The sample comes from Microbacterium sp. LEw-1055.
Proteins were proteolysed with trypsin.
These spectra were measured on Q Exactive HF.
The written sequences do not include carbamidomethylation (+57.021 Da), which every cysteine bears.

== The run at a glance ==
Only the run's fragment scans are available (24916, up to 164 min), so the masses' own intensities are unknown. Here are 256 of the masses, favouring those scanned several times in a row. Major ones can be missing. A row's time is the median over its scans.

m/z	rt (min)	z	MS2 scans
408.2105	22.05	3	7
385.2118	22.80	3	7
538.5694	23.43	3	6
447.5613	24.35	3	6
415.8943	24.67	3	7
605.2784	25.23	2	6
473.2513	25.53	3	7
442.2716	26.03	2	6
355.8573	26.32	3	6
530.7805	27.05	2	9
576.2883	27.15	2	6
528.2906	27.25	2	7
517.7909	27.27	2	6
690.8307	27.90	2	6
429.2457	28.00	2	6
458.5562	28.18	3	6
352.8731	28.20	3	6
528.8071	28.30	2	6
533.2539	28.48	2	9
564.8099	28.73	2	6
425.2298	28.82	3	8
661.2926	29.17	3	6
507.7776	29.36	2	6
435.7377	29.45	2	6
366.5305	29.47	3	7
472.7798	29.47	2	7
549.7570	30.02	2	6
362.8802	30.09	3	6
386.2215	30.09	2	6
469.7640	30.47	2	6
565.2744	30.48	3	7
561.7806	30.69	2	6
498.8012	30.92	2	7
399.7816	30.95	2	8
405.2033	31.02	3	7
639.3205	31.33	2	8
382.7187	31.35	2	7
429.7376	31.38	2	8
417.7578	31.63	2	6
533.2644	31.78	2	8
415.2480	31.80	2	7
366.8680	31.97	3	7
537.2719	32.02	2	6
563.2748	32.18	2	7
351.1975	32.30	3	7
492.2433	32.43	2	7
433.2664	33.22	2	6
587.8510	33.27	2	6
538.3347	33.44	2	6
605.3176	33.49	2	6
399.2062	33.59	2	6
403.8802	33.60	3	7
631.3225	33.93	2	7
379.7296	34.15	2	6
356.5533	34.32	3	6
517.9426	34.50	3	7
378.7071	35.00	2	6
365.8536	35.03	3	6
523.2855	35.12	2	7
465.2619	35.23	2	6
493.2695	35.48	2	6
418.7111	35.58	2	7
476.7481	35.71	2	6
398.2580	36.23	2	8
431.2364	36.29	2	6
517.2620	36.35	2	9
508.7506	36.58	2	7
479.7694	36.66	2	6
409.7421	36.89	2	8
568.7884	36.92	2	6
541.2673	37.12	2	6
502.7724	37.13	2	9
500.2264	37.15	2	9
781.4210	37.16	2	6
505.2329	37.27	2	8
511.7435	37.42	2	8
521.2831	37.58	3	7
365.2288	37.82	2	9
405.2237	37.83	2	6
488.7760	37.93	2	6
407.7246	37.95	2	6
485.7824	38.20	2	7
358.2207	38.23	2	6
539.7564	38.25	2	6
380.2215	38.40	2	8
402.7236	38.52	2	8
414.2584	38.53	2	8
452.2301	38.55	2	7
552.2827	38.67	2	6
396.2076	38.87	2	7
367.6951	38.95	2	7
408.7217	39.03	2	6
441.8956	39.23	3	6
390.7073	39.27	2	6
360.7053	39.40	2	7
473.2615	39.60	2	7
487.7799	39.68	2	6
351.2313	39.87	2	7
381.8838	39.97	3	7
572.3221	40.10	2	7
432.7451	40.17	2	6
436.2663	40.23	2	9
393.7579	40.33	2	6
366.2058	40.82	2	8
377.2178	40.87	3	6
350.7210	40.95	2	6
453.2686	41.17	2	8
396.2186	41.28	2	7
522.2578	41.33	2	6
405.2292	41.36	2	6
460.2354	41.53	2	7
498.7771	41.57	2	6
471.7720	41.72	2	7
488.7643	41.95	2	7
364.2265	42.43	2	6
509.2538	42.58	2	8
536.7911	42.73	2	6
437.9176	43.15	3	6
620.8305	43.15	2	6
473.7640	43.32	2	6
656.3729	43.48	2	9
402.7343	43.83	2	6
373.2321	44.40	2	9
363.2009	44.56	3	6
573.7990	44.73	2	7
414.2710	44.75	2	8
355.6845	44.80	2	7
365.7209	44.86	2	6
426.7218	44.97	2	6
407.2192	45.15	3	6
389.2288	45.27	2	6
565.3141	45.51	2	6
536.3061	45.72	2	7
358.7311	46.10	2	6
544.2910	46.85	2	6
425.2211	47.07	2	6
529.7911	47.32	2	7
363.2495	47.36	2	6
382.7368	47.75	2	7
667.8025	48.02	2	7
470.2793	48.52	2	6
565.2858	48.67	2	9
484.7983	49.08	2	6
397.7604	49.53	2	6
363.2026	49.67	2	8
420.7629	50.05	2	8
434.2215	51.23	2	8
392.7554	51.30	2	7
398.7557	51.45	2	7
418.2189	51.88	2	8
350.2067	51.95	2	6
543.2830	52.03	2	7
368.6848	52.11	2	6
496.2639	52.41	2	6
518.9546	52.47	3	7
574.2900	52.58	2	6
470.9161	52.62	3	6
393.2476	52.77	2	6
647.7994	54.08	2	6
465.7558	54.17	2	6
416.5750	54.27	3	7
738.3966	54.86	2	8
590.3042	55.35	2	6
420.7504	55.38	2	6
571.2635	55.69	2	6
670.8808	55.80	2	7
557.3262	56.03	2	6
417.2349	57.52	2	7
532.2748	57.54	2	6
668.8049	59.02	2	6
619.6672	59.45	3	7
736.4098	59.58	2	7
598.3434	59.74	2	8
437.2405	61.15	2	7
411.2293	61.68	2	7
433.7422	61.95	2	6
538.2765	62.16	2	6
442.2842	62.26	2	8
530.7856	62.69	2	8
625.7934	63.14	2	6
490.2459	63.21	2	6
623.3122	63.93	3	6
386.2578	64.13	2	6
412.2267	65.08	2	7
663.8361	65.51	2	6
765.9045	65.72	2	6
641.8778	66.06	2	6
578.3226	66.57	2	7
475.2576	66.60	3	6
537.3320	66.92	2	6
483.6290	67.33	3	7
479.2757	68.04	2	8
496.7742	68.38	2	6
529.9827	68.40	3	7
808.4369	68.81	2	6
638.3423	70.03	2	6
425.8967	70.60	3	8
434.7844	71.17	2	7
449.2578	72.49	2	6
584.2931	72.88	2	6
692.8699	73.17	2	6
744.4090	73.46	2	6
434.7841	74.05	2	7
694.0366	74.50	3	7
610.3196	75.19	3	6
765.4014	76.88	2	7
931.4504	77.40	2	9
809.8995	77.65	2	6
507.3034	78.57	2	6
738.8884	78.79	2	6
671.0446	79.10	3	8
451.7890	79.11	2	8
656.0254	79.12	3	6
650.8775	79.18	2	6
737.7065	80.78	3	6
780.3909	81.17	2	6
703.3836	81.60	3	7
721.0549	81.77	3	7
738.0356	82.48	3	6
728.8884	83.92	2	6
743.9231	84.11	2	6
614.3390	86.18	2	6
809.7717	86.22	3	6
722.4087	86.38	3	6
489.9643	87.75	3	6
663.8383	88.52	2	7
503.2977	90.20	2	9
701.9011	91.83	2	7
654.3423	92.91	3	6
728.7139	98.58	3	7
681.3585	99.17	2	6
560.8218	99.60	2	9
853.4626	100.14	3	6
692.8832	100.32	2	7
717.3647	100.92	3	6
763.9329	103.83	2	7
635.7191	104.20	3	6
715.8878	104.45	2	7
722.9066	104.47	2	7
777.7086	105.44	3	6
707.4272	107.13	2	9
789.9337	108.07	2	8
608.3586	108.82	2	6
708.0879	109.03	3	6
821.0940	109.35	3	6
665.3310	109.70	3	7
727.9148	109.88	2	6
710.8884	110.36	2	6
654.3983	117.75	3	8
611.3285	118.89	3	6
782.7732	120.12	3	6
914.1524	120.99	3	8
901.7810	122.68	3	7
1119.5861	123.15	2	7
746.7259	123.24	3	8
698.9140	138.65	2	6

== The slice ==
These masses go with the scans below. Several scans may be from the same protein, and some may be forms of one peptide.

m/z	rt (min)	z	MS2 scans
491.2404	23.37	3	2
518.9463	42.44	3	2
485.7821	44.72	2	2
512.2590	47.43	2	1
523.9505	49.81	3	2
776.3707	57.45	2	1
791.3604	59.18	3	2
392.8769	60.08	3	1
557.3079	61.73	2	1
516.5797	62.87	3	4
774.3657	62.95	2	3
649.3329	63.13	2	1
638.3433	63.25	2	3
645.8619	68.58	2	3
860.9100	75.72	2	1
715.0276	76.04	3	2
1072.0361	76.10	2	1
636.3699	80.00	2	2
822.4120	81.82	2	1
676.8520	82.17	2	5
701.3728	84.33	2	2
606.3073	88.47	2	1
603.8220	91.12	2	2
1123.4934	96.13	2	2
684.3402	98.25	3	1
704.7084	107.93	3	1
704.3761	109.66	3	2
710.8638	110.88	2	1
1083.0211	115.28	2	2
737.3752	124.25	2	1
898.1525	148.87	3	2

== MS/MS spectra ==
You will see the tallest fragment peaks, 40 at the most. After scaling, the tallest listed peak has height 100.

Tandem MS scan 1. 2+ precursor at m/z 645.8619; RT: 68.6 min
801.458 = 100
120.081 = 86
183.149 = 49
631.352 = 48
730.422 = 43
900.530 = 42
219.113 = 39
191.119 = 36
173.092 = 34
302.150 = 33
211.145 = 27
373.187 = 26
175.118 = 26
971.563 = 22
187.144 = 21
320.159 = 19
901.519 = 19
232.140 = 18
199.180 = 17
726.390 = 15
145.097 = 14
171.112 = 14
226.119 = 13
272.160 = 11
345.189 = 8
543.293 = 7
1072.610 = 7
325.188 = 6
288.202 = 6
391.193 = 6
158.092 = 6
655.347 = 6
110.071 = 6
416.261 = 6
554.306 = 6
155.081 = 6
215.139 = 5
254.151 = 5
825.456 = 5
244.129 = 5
Shortlist:
1) FATAVAVSQAIGR - firm
Peak labels: y8 (801.458); imm. F (120.081); y6 (631.352); y7 (730.422); y9 (900.530); b2 (219.113); a2 (191.119); internal AT (173.092); b3-18 (302.150); b4-18 (373.187); y1 (175.118); y10 (971.563); b3 (320.159); y2 (232.140); internal AT-28 (145.097); internal AV (171.112); internal ATA-18 (226.119); internal TAV (272.160); b6-18 (543.293); y11 (1072.610); b4 (391.193); y1-17 (158.092); y4 (416.261); internal AT-18 (155.081); internal TAV-18 (254.151); internal ATA (244.129)

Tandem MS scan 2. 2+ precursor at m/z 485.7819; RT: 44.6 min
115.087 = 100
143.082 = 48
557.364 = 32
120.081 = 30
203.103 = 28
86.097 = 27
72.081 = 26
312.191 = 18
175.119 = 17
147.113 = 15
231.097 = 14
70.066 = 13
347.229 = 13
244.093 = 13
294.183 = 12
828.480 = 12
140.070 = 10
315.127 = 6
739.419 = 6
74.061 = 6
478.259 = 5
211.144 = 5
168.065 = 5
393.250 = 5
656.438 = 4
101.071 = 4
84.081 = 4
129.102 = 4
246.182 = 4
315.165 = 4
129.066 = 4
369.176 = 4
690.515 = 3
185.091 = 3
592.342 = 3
Shortlist:
1) AAGDVPLTVK - firm
From: tRNA-dihydrouridine synthase (dusB, A0AAD4A0G5, Microbacterium maritypicum)
Peak labels: a2 (115.087); b2 (143.082); y5 (557.364); imm. L/I (86.097); imm. V (72.081); internal PLT (312.191); y1 (147.113); imm. P (70.066); y3 (347.229); internal AGD (244.093); internal PLT-18 (294.183); y8 (828.480); b4 (315.127); imm. T (74.061); internal PL (211.144); y6 (656.438); internal AG-28 (101.071); imm. K-17 (84.081); y1-18 (129.102); y2 (246.182); internal AG (129.066); internal GDVP (369.176)

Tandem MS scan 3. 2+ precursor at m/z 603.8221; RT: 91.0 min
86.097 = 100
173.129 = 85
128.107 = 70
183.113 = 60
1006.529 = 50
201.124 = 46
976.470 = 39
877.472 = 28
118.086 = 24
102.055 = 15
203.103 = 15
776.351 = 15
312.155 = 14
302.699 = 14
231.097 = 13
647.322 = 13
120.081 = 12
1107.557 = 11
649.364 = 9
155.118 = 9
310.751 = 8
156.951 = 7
Shortlist:
1) VTELDRFDLV - firm
From: Catalase-peroxidase (katG, A0A4Y3QIB7, Microbacterium testaceum)
Peak labels: imm. L/I (86.097); a2 (173.129); b2-18 (183.113); y8 (1006.529); b2 (201.124); b8 (976.470); y7 (877.472); y1 (118.086); imm. E (102.055); internal TE-28 (203.103); b3-18 (312.155); internal TE (231.097); imm. F (120.081); y9 (1107.557); y5 (649.364)

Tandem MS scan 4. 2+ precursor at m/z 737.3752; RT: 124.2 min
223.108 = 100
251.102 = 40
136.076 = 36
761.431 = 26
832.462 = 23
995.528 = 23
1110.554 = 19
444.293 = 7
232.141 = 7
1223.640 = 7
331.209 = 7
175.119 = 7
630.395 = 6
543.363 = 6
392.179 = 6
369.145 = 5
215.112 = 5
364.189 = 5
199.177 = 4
Shortlist:
1) SYLDYAMSVIVGR - firm
From: DNA gyrase subunit A (gyrA, A0A147EYX2, Microbacterium testaceum)
Peak labels: a2 (223.108); b2 (251.102); imm. Y (136.076); y7 (761.431); y8 (832.462); y9 (995.528); y10 (1110.554); y4 (444.293); y2 (232.141); y11 (1223.640); y3 (331.209); y1 (175.119); y6 (630.395); y5 (543.363); internal YLD (392.179); y2-17 (215.112); b3 (364.189)

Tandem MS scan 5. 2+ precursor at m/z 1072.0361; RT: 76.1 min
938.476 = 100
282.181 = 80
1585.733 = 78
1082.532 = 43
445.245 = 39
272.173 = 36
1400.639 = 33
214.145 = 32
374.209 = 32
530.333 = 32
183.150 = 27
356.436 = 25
Shortlist:
1) YPLALGQGNFGSPGNQGAAAPR - good
From: DNA gyrase subunit A (gyrA, A0A147EYX2, Microbacterium testaceum)
Peak labels: y10 (938.476); internal PLA (282.181); y17 (1585.733); y12 (1082.532); b4 (445.245); y2 (272.173); y15 (1400.639); b3 (374.209)

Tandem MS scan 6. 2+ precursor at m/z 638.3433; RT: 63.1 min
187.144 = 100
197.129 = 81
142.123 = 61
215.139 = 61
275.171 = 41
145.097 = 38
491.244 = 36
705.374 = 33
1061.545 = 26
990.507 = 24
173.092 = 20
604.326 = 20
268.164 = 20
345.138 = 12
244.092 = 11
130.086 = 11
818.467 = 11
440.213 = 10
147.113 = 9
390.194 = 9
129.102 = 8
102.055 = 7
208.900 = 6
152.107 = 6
Shortlist:
1) ITAGDLTLTDGAK - firm
Peak labels: a2 (187.144); b2-18 (197.129); b2 (215.139); y3 (275.171); internal TA-28 (145.097); y5 (491.244); y7 (705.374); y11 (1061.545); y10 (990.507); internal TA (173.092); y6 (604.326); b3-18 (268.164); internal TAGD (345.138); internal AGD (244.092); y1-17 (130.086); y8 (818.467); b5-18 (440.213); y1 (147.113); y4 (390.194); y1-18 (129.102)

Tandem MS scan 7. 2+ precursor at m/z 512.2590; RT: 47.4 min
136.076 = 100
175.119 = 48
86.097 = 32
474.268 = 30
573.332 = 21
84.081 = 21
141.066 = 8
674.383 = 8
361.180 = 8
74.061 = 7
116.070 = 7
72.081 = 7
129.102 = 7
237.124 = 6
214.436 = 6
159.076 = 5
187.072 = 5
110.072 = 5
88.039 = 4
Shortlist:
1) ADYTVIADR - firm
Peak labels: imm. Y (136.076); y1 (175.119); imm. L/I (86.097); y4 (474.268); y5 (573.332); y6 (674.383); y3 (361.180); imm. T (74.061); imm. V (72.081); a2 (159.076); b2 (187.072); imm. D (88.039)

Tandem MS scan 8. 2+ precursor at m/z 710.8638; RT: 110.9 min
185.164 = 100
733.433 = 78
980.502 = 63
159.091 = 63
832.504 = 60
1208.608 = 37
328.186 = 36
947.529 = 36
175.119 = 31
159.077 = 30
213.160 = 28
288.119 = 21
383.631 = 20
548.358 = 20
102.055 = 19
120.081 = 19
Shortlist:
1) TGEWDVGQLFLR - firm
Peak labels: y6 (733.433); imm. W (159.091); y7 (832.504); y8 (947.529); y1 (175.119); b2 (159.077); b3 (288.119); y4 (548.358); imm. E (102.055); imm. F (120.081)

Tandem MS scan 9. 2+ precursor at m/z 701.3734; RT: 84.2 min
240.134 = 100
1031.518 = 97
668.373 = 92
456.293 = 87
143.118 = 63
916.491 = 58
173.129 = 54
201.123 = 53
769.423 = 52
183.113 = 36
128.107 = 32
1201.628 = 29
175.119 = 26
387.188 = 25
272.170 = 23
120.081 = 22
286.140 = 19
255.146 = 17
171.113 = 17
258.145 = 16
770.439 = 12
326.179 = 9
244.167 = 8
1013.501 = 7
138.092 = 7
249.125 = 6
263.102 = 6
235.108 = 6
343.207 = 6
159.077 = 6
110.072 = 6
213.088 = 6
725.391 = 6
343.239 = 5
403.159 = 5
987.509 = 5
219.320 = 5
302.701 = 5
Shortlist:
1) VTGIDFTPDIAPR - firm
Peak labels: b3-18 (240.134); y9 (1031.518); y6 (668.373); y4 (456.293); internal GI-28 (143.118); y8 (916.491); a2 (173.129); b2 (201.123); y7 (769.423); b2-18 (183.113); y11 (1201.628); y1 (175.119); internal TGID (387.188); y2 (272.170); imm. F (120.081); internal GID (286.140); y2-17 (255.146); internal GI (171.113); b3 (258.145); y3-17 (326.179); y9-18 (1013.501); internal FT (249.125); internal DF (263.102); internal DF-28 (235.108); y3 (343.207); internal TG (159.077); internal PD (213.088)

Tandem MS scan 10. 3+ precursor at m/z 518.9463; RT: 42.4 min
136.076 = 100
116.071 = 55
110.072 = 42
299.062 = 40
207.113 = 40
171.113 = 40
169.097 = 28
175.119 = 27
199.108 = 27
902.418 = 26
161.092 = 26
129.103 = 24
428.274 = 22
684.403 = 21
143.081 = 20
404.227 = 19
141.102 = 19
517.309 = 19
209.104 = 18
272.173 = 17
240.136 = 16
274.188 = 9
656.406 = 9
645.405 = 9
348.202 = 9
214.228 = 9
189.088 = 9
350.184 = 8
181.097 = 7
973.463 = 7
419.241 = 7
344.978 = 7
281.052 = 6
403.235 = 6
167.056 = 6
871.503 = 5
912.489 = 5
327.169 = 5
Shortlist: not identified
Some peaks fit a peptide that may have been co-isolated: LRLETAPEKLTQR, 3+, precursor 518.97. Ions: y1 (175.119); y3 (404.227); y4 (517.309); y5 (645.405); b6 (684.403); y7 (871.503)

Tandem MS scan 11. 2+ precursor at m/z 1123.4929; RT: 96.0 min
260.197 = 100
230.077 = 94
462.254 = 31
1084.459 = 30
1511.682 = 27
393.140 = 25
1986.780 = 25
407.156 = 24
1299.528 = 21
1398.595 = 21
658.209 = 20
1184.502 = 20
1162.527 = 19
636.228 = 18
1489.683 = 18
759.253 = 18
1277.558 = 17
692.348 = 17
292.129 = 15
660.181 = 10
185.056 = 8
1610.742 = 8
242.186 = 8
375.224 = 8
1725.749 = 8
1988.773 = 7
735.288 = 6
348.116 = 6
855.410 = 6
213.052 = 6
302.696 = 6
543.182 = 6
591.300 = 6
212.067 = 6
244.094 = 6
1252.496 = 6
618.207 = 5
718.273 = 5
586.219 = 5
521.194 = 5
Shortlist:
1) DNYQDVLVDSGYYTESDLK with a sodium ion in place of a proton (+21.982 Da) (unlocalised) - good
Peak labels: y2 (260.197); b2 (230.077); y4 (462.254); b9 (1084.459); y13 (1511.682); b3 (393.140); b17 (1986.780); internal YQD (407.156); y11 (1299.528); y12 (1398.595); y10 (1162.527); b5 (636.228); y6 (692.348); internal YQ (292.129); y14 (1610.742); y2-18 (242.186); y3 (375.224); b6 (735.288); y7 (855.410); b2-17 (213.052); y5 (591.300); b2-18 (212.067); internal QD (244.094); b5-18 (618.207); b6-17 (718.273); b4 (521.194)

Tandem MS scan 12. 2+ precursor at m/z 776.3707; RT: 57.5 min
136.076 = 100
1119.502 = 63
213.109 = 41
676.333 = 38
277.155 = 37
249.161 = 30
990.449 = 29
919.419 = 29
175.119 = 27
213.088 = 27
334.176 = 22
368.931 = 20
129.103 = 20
Shortlist:
1) LYGVEAAGDGVDTER - firm
Peak labels: imm. Y (136.076); y11 (1119.502); y6 (676.333); b2 (277.155); a2 (249.161); y10 (990.449); y9 (919.419); y1 (175.119); b3 (334.176)

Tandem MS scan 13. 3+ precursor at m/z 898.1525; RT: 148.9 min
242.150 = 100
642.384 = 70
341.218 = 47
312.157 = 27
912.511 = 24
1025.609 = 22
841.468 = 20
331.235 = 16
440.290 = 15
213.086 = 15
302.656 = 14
Shortlist:
1) GLAVVSDDGALIAAIDDALAAQPDVLAK - good
From: Aspartyl/glutamyl-tRNA(Asn/Gln) amidotransferase subunit B (gatB, A0A2T7WN55, Microbacterium testaceum)
Peak labels: b3 (242.150); y6 (642.384); b4 (341.218); internal PDV (312.157); y9 (912.511); y10 (1025.609); y8 (841.468); y3 (331.235); b5 (440.290); internal PD (213.086)

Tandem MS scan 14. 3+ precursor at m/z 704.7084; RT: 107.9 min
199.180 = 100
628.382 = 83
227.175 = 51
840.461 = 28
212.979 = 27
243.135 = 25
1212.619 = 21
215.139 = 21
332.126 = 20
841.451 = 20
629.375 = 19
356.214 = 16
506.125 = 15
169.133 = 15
Shortlist:
1) ILELMEAVDASVPDPIRDK via the M+1 peak - good
Peak labels: a2 (199.180); y5 (628.382); b2 (227.175); y7 (840.461); internal LE (243.135); y11 (1212.619); internal LE-28 (215.139); internal MEA (332.126); b3 (356.214)

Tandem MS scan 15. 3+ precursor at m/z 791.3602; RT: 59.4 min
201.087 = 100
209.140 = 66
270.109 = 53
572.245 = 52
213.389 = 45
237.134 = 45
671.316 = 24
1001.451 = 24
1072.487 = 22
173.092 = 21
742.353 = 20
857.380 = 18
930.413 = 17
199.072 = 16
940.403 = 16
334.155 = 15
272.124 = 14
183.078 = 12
Shortlist:
1) HVDGYVADTAAAEAAERPEEAEA - good
Peak labels: y2-18 (201.087); a2 (209.140); b5 (572.245); b2 (237.134); b6 (671.316); y9 (1001.451); y10 (1072.487); internal TA (173.092); b7 (742.353); b8 (857.380); y8 (930.413); b9-18 (940.403); b3-18 (334.155); y3-18 (272.124)

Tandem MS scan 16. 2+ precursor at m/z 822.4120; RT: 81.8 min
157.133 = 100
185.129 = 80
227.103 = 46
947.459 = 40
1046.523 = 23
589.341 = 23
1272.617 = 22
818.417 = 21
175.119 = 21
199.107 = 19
Shortlist:
1) ALADPEVEGGDFLGPR via the M+1 peak - good
Peak labels: a2 (157.133); b2 (185.129); internal PE (227.103); y9 (947.459); y10 (1046.523); y5 (589.341); y12 (1272.617); y8 (818.417); y1 (175.119); internal PE-28 (199.107)

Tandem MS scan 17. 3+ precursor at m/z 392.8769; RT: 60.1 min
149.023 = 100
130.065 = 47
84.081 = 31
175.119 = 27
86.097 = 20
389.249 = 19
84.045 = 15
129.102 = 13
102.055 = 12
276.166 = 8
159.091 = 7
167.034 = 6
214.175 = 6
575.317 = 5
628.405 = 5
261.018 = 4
Shortlist:
1) KWWTGELTR - fair
2) KWWTGEITR - speculative
From: Aspartyl/glutamyl-tRNA(Asn/Gln) amidotransferase subunit B (gatB, A0A2T7WN55, Microbacterium testaceum)
Peak labels (top candidate): imm. K-17 (84.081); y1 (175.119); imm. L/I (86.097); y3 (389.249); imm. E-18 (84.045); imm. E (102.055); y2 (276.166); imm. W (159.091); y5 (575.317)

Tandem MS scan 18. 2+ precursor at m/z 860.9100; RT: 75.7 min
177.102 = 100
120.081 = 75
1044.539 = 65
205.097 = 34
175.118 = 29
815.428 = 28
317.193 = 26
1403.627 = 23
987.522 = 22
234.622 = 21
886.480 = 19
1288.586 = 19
Shortlist:
1) GFLDDEGTAEQLQAAR - firm
Peak labels: a2 (177.102); imm. F (120.081); y10 (1044.539); b2 (205.097); y1 (175.118); y7 (815.428); y3 (317.193); y13 (1403.627); y9 (987.522); y8 (886.480)

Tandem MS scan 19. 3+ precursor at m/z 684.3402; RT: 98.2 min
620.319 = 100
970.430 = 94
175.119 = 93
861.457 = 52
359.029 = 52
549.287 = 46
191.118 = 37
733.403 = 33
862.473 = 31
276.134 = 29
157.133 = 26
Shortlist:
1) AYHNDQLGAFAGALATLCR via the M+2 peak - good
Peak labels: y5 (620.319); b9 (970.430); y1 (175.119); y8 (861.457); y4 (549.287); y6 (733.403); internal GAF (276.134)

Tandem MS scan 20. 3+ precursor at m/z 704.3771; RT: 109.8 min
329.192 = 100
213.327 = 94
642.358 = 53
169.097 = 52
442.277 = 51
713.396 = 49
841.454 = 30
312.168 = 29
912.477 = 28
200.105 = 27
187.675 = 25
Shortlist:
1) EVGYAGELLPAVAQAAELPGR - good
Peak labels: y3 (329.192); y6 (642.358); internal PA (169.097); y4 (442.277); y7 (713.396); y8 (841.454); y3-17 (312.168); internal AQ (200.105)

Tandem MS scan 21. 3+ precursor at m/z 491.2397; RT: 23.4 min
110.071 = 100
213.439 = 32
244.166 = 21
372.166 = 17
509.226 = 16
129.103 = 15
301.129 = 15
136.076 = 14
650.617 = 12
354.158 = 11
Shortlist:
1) HYAHIGTGNYNPK - good
Peak labels: imm. H (110.071); y2 (244.166); b3 (372.166); b4 (509.226); y1-18 (129.103); b2 (301.129); imm. Y (136.076); b3-18 (354.158)

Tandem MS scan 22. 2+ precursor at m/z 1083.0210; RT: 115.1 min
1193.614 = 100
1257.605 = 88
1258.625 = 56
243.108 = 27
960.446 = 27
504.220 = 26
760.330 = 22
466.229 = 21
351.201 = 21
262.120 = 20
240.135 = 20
Shortlist:
1) VGTFGGQNFPTVSIFM(+15.99)DGFK - good
Peak labels: y11-64 (1193.614); y11 (1257.605); internal QN (243.108); y8 (960.446); y6 (760.330); y4 (466.229); y3 (351.201); internal NF (262.120); b3-18 (240.135)

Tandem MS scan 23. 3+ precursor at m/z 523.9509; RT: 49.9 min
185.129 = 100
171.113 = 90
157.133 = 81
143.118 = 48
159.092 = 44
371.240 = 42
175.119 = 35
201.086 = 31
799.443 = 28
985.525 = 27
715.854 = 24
Shortlist:
1) IAVAETWENGKPVR - good
From: Aldehyde dehydrogenase (DC432_14020, A0A2T7W3J8, Microbacterium testaceum)
Peak labels: b2 (185.129); internal AV (171.113); a2 (157.133); internal AV-28 (143.118); imm. W (159.092); y3 (371.240); y1 (175.119); internal AE (201.086); y7 (799.443); y8 (985.525)

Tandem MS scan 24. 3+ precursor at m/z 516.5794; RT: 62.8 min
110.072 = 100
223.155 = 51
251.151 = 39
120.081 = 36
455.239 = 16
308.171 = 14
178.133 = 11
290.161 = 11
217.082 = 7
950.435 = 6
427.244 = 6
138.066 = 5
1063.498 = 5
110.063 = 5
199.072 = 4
Shortlist:
1) HLGFPFRTEDNQS - good
Peak labels: imm. H (110.072); a2 (223.155); b2 (251.151); imm. F (120.081); b4 (455.239); b3 (308.171); b3-18 (290.161); y2-17 (217.082); a4 (427.244)

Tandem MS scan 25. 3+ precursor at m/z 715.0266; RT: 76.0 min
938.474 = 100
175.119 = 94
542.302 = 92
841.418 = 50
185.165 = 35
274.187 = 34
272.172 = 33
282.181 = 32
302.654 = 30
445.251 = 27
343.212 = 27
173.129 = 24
Same neutral mass as scan 5, in a different charge state and at about the same time. Recurring here: that scan's b4, y2 and y10.
Shortlist:
1) YPLALGQGNFGSPGNQGAAAPR - good
From: DNA gyrase subunit A (gyrA, A0A147EYX2, Microbacterium testaceum)
Peak labels: y10 (938.474); y1 (175.119); y6 (542.302); y9 (841.418); y2 (272.172); internal PLA (282.181); b4 (445.251); y3 (343.212)

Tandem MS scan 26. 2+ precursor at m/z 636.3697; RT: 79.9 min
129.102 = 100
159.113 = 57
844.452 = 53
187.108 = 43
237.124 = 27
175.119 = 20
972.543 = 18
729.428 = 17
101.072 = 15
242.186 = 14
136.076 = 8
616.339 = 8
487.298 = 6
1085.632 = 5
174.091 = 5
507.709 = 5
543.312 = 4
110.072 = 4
Shortlist:
1) SVLKDIEQAIR - firm
Peak labels: a2 (159.113); y7 (844.452); b2 (187.108); y1 (175.119); y8 (972.543); y6 (729.428); imm. Q (101.072); internal LK (242.186); y5 (616.339); y4 (487.298); y9 (1085.632); b5 (543.312)

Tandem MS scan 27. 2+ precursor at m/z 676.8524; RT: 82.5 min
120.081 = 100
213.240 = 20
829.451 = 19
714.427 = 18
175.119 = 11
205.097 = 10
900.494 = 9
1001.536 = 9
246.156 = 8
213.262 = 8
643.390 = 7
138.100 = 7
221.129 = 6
Shortlist:
1) FGFTADAVVQAAR - firm
Peak labels: imm. F (120.081); y8 (829.451); y7 (714.427); y1 (175.119); b2 (205.097); y9 (900.494); y10 (1001.536); y2 (246.156); y6 (643.390)

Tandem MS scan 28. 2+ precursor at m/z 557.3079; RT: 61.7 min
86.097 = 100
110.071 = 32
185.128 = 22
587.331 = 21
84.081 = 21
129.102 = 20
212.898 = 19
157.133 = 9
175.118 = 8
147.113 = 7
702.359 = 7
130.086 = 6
Shortlist:
1) IAAGVDAPLMR - good
Peak labels: imm. L/I (86.097); b2 (185.128); y5 (587.331); a2 (157.133); y1 (175.118); y6 (702.359)

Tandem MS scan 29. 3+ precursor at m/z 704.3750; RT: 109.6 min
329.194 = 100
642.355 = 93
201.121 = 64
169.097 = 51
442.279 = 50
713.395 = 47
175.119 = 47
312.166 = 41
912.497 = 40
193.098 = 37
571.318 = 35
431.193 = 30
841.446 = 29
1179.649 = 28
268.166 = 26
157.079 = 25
The same precursor as scan 20 and at about the same time. Shared peaks include that scan's y3, y4, y6, y7 and y8.
Shortlist:
1) EVGYAGELLPAVAQAAELPGR - good
Peak labels: y3 (329.194); y6 (642.355); a2 (201.121); internal PA (169.097); y4 (442.279); y7 (713.395); y1 (175.119); y3-17 (312.166); y9 (912.497); y5 (571.318); b4-18 (431.193); y8 (841.446); y12 (1179.649); internal PAV (268.166)

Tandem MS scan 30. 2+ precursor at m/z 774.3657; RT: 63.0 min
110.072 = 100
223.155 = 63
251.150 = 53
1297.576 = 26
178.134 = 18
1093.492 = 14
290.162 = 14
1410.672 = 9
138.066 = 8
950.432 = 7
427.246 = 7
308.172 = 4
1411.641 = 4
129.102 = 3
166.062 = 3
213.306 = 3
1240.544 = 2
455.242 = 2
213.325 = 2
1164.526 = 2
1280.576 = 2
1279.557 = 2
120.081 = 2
Same neutral mass as scan 24, in a different charge state and at about the same time. The peaks in common include that scan's b2, b3 and b4.
Shortlist:
1) HLGFPFRTEDNQS - good
Peak labels: imm. H (110.072); a2 (223.155); b2 (251.150); y11 (1297.576); y9 (1093.492); b3-18 (290.162); y12 (1410.672); a4 (427.246); b3 (308.172); y10 (1240.544); b4 (455.242); y11-17 (1280.576); y11-18 (1279.557); imm. F (120.081)

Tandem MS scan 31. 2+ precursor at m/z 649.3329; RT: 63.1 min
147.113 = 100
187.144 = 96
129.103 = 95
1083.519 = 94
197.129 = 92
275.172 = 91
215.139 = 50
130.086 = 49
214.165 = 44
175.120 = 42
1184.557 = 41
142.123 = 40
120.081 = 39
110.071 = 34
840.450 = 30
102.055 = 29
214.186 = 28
Shortlist:
1) ITAGDLTLTDGAK, carrying a sodium ion in place of a proton (+21.982 Da) at an undetermined site - tentative
Peak labels: y1 (147.113); a2 (187.144); y1-18 (129.103); y11 (1083.519); b2-18 (197.129); y3 (275.172); b2 (215.139); y1-17 (130.086); y12 (1184.557); y8 (840.450)

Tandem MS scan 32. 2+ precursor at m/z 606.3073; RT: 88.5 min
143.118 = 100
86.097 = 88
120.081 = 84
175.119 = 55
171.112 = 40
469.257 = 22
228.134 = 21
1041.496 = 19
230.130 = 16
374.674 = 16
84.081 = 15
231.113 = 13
Shortlist:
1) AVGETGLDFFR - good
Peak labels: a2 (143.118); imm. L/I (86.097); imm. F (120.081); y1 (175.119); b2 (171.112); y3 (469.257); b3 (228.134); y9 (1041.496)

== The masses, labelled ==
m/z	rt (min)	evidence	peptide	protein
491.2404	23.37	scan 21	HYAHIGTGNYNPK	-
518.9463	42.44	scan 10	unassigned	-
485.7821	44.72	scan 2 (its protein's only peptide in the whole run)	AAGDVPLTVK	dusB (rests on one peptide)
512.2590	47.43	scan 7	ADYTVIADR	-
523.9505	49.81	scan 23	IAVAETWENGKPVR	Aldehyde dehydrogenase (A0A2T7W3J8)
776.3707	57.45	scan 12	LYGVEAAGDGVDTER	-
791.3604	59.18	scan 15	HVDGYVADTAAAEAAERPEEAEA	-
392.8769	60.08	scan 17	KWWTGELTR (I or L uncertain)	gatB
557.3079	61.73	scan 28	IAAGVDAPLMR	-
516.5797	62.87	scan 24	HLGFPFRTEDNQS	-
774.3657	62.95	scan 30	HLGFPFRTEDNQS	-
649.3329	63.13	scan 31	ITAGDLTLTDGAK plus a sodium ion in place of a proton (+21.982 Da), site not determined (only a guess)	-
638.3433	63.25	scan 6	ITAGDLTLTDGAK	-
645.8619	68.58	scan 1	FATAVAVSQAIGR	-
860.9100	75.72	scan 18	GFLDDEGTAEQLQAAR	-
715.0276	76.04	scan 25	YPLALGQGNFGSPGNQGAAAPR	gyrA
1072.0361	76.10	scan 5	YPLALGQGNFGSPGNQGAAAPR	gyrA
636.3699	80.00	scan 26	SVLKDIEQAIR	-
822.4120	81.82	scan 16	ALADPEVEGGDFLGPR via the M+1 peak	-
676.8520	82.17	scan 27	FGFTADAVVQAAR	-
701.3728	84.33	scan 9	VTGIDFTPDIAPR	-
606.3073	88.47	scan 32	AVGETGLDFFR	-
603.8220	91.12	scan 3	VTELDRFDLV	katG
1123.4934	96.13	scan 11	DNYQDVLVDSGYYTESDLK with a sodium ion in place of a proton (+21.982 Da); the site is not settled	-
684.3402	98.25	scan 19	AYHNDQLGAFAGALATLCR via the M+2 peak	-
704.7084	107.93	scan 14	ILELMEAVDASVPDPIRDK via the M+1 peak	-
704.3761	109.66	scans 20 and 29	EVGYAGELLPAVAQAAELPGR	-
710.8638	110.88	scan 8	TGEWDVGQLFLR	-
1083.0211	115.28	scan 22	VGTFGGQNFPTVSIFM(+15.99)DGFK	-
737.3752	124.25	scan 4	SYLDYAMSVIVGR	gyrA
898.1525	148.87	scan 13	GLAVVSDDGALIAAIDDALAAQPDVLAK	gatB

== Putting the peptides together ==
- Scans 4, 5 and 25: 2 peptides of DNA gyrase subunit A (gyrA, A0A147EYX2, Microbacterium testaceum). These scans cover residues 35-47 and 115-136 of its 876 residues.
- Scans 13 and 17: 2 peptides of Aspartyl/glutamyl-tRNA(Asn/Gln) amidotransferase subunit B (gatB, A0A2T7WN55, Microbacterium testaceum). These scans cover residues 373-381 and 438-465 of its 505 residues.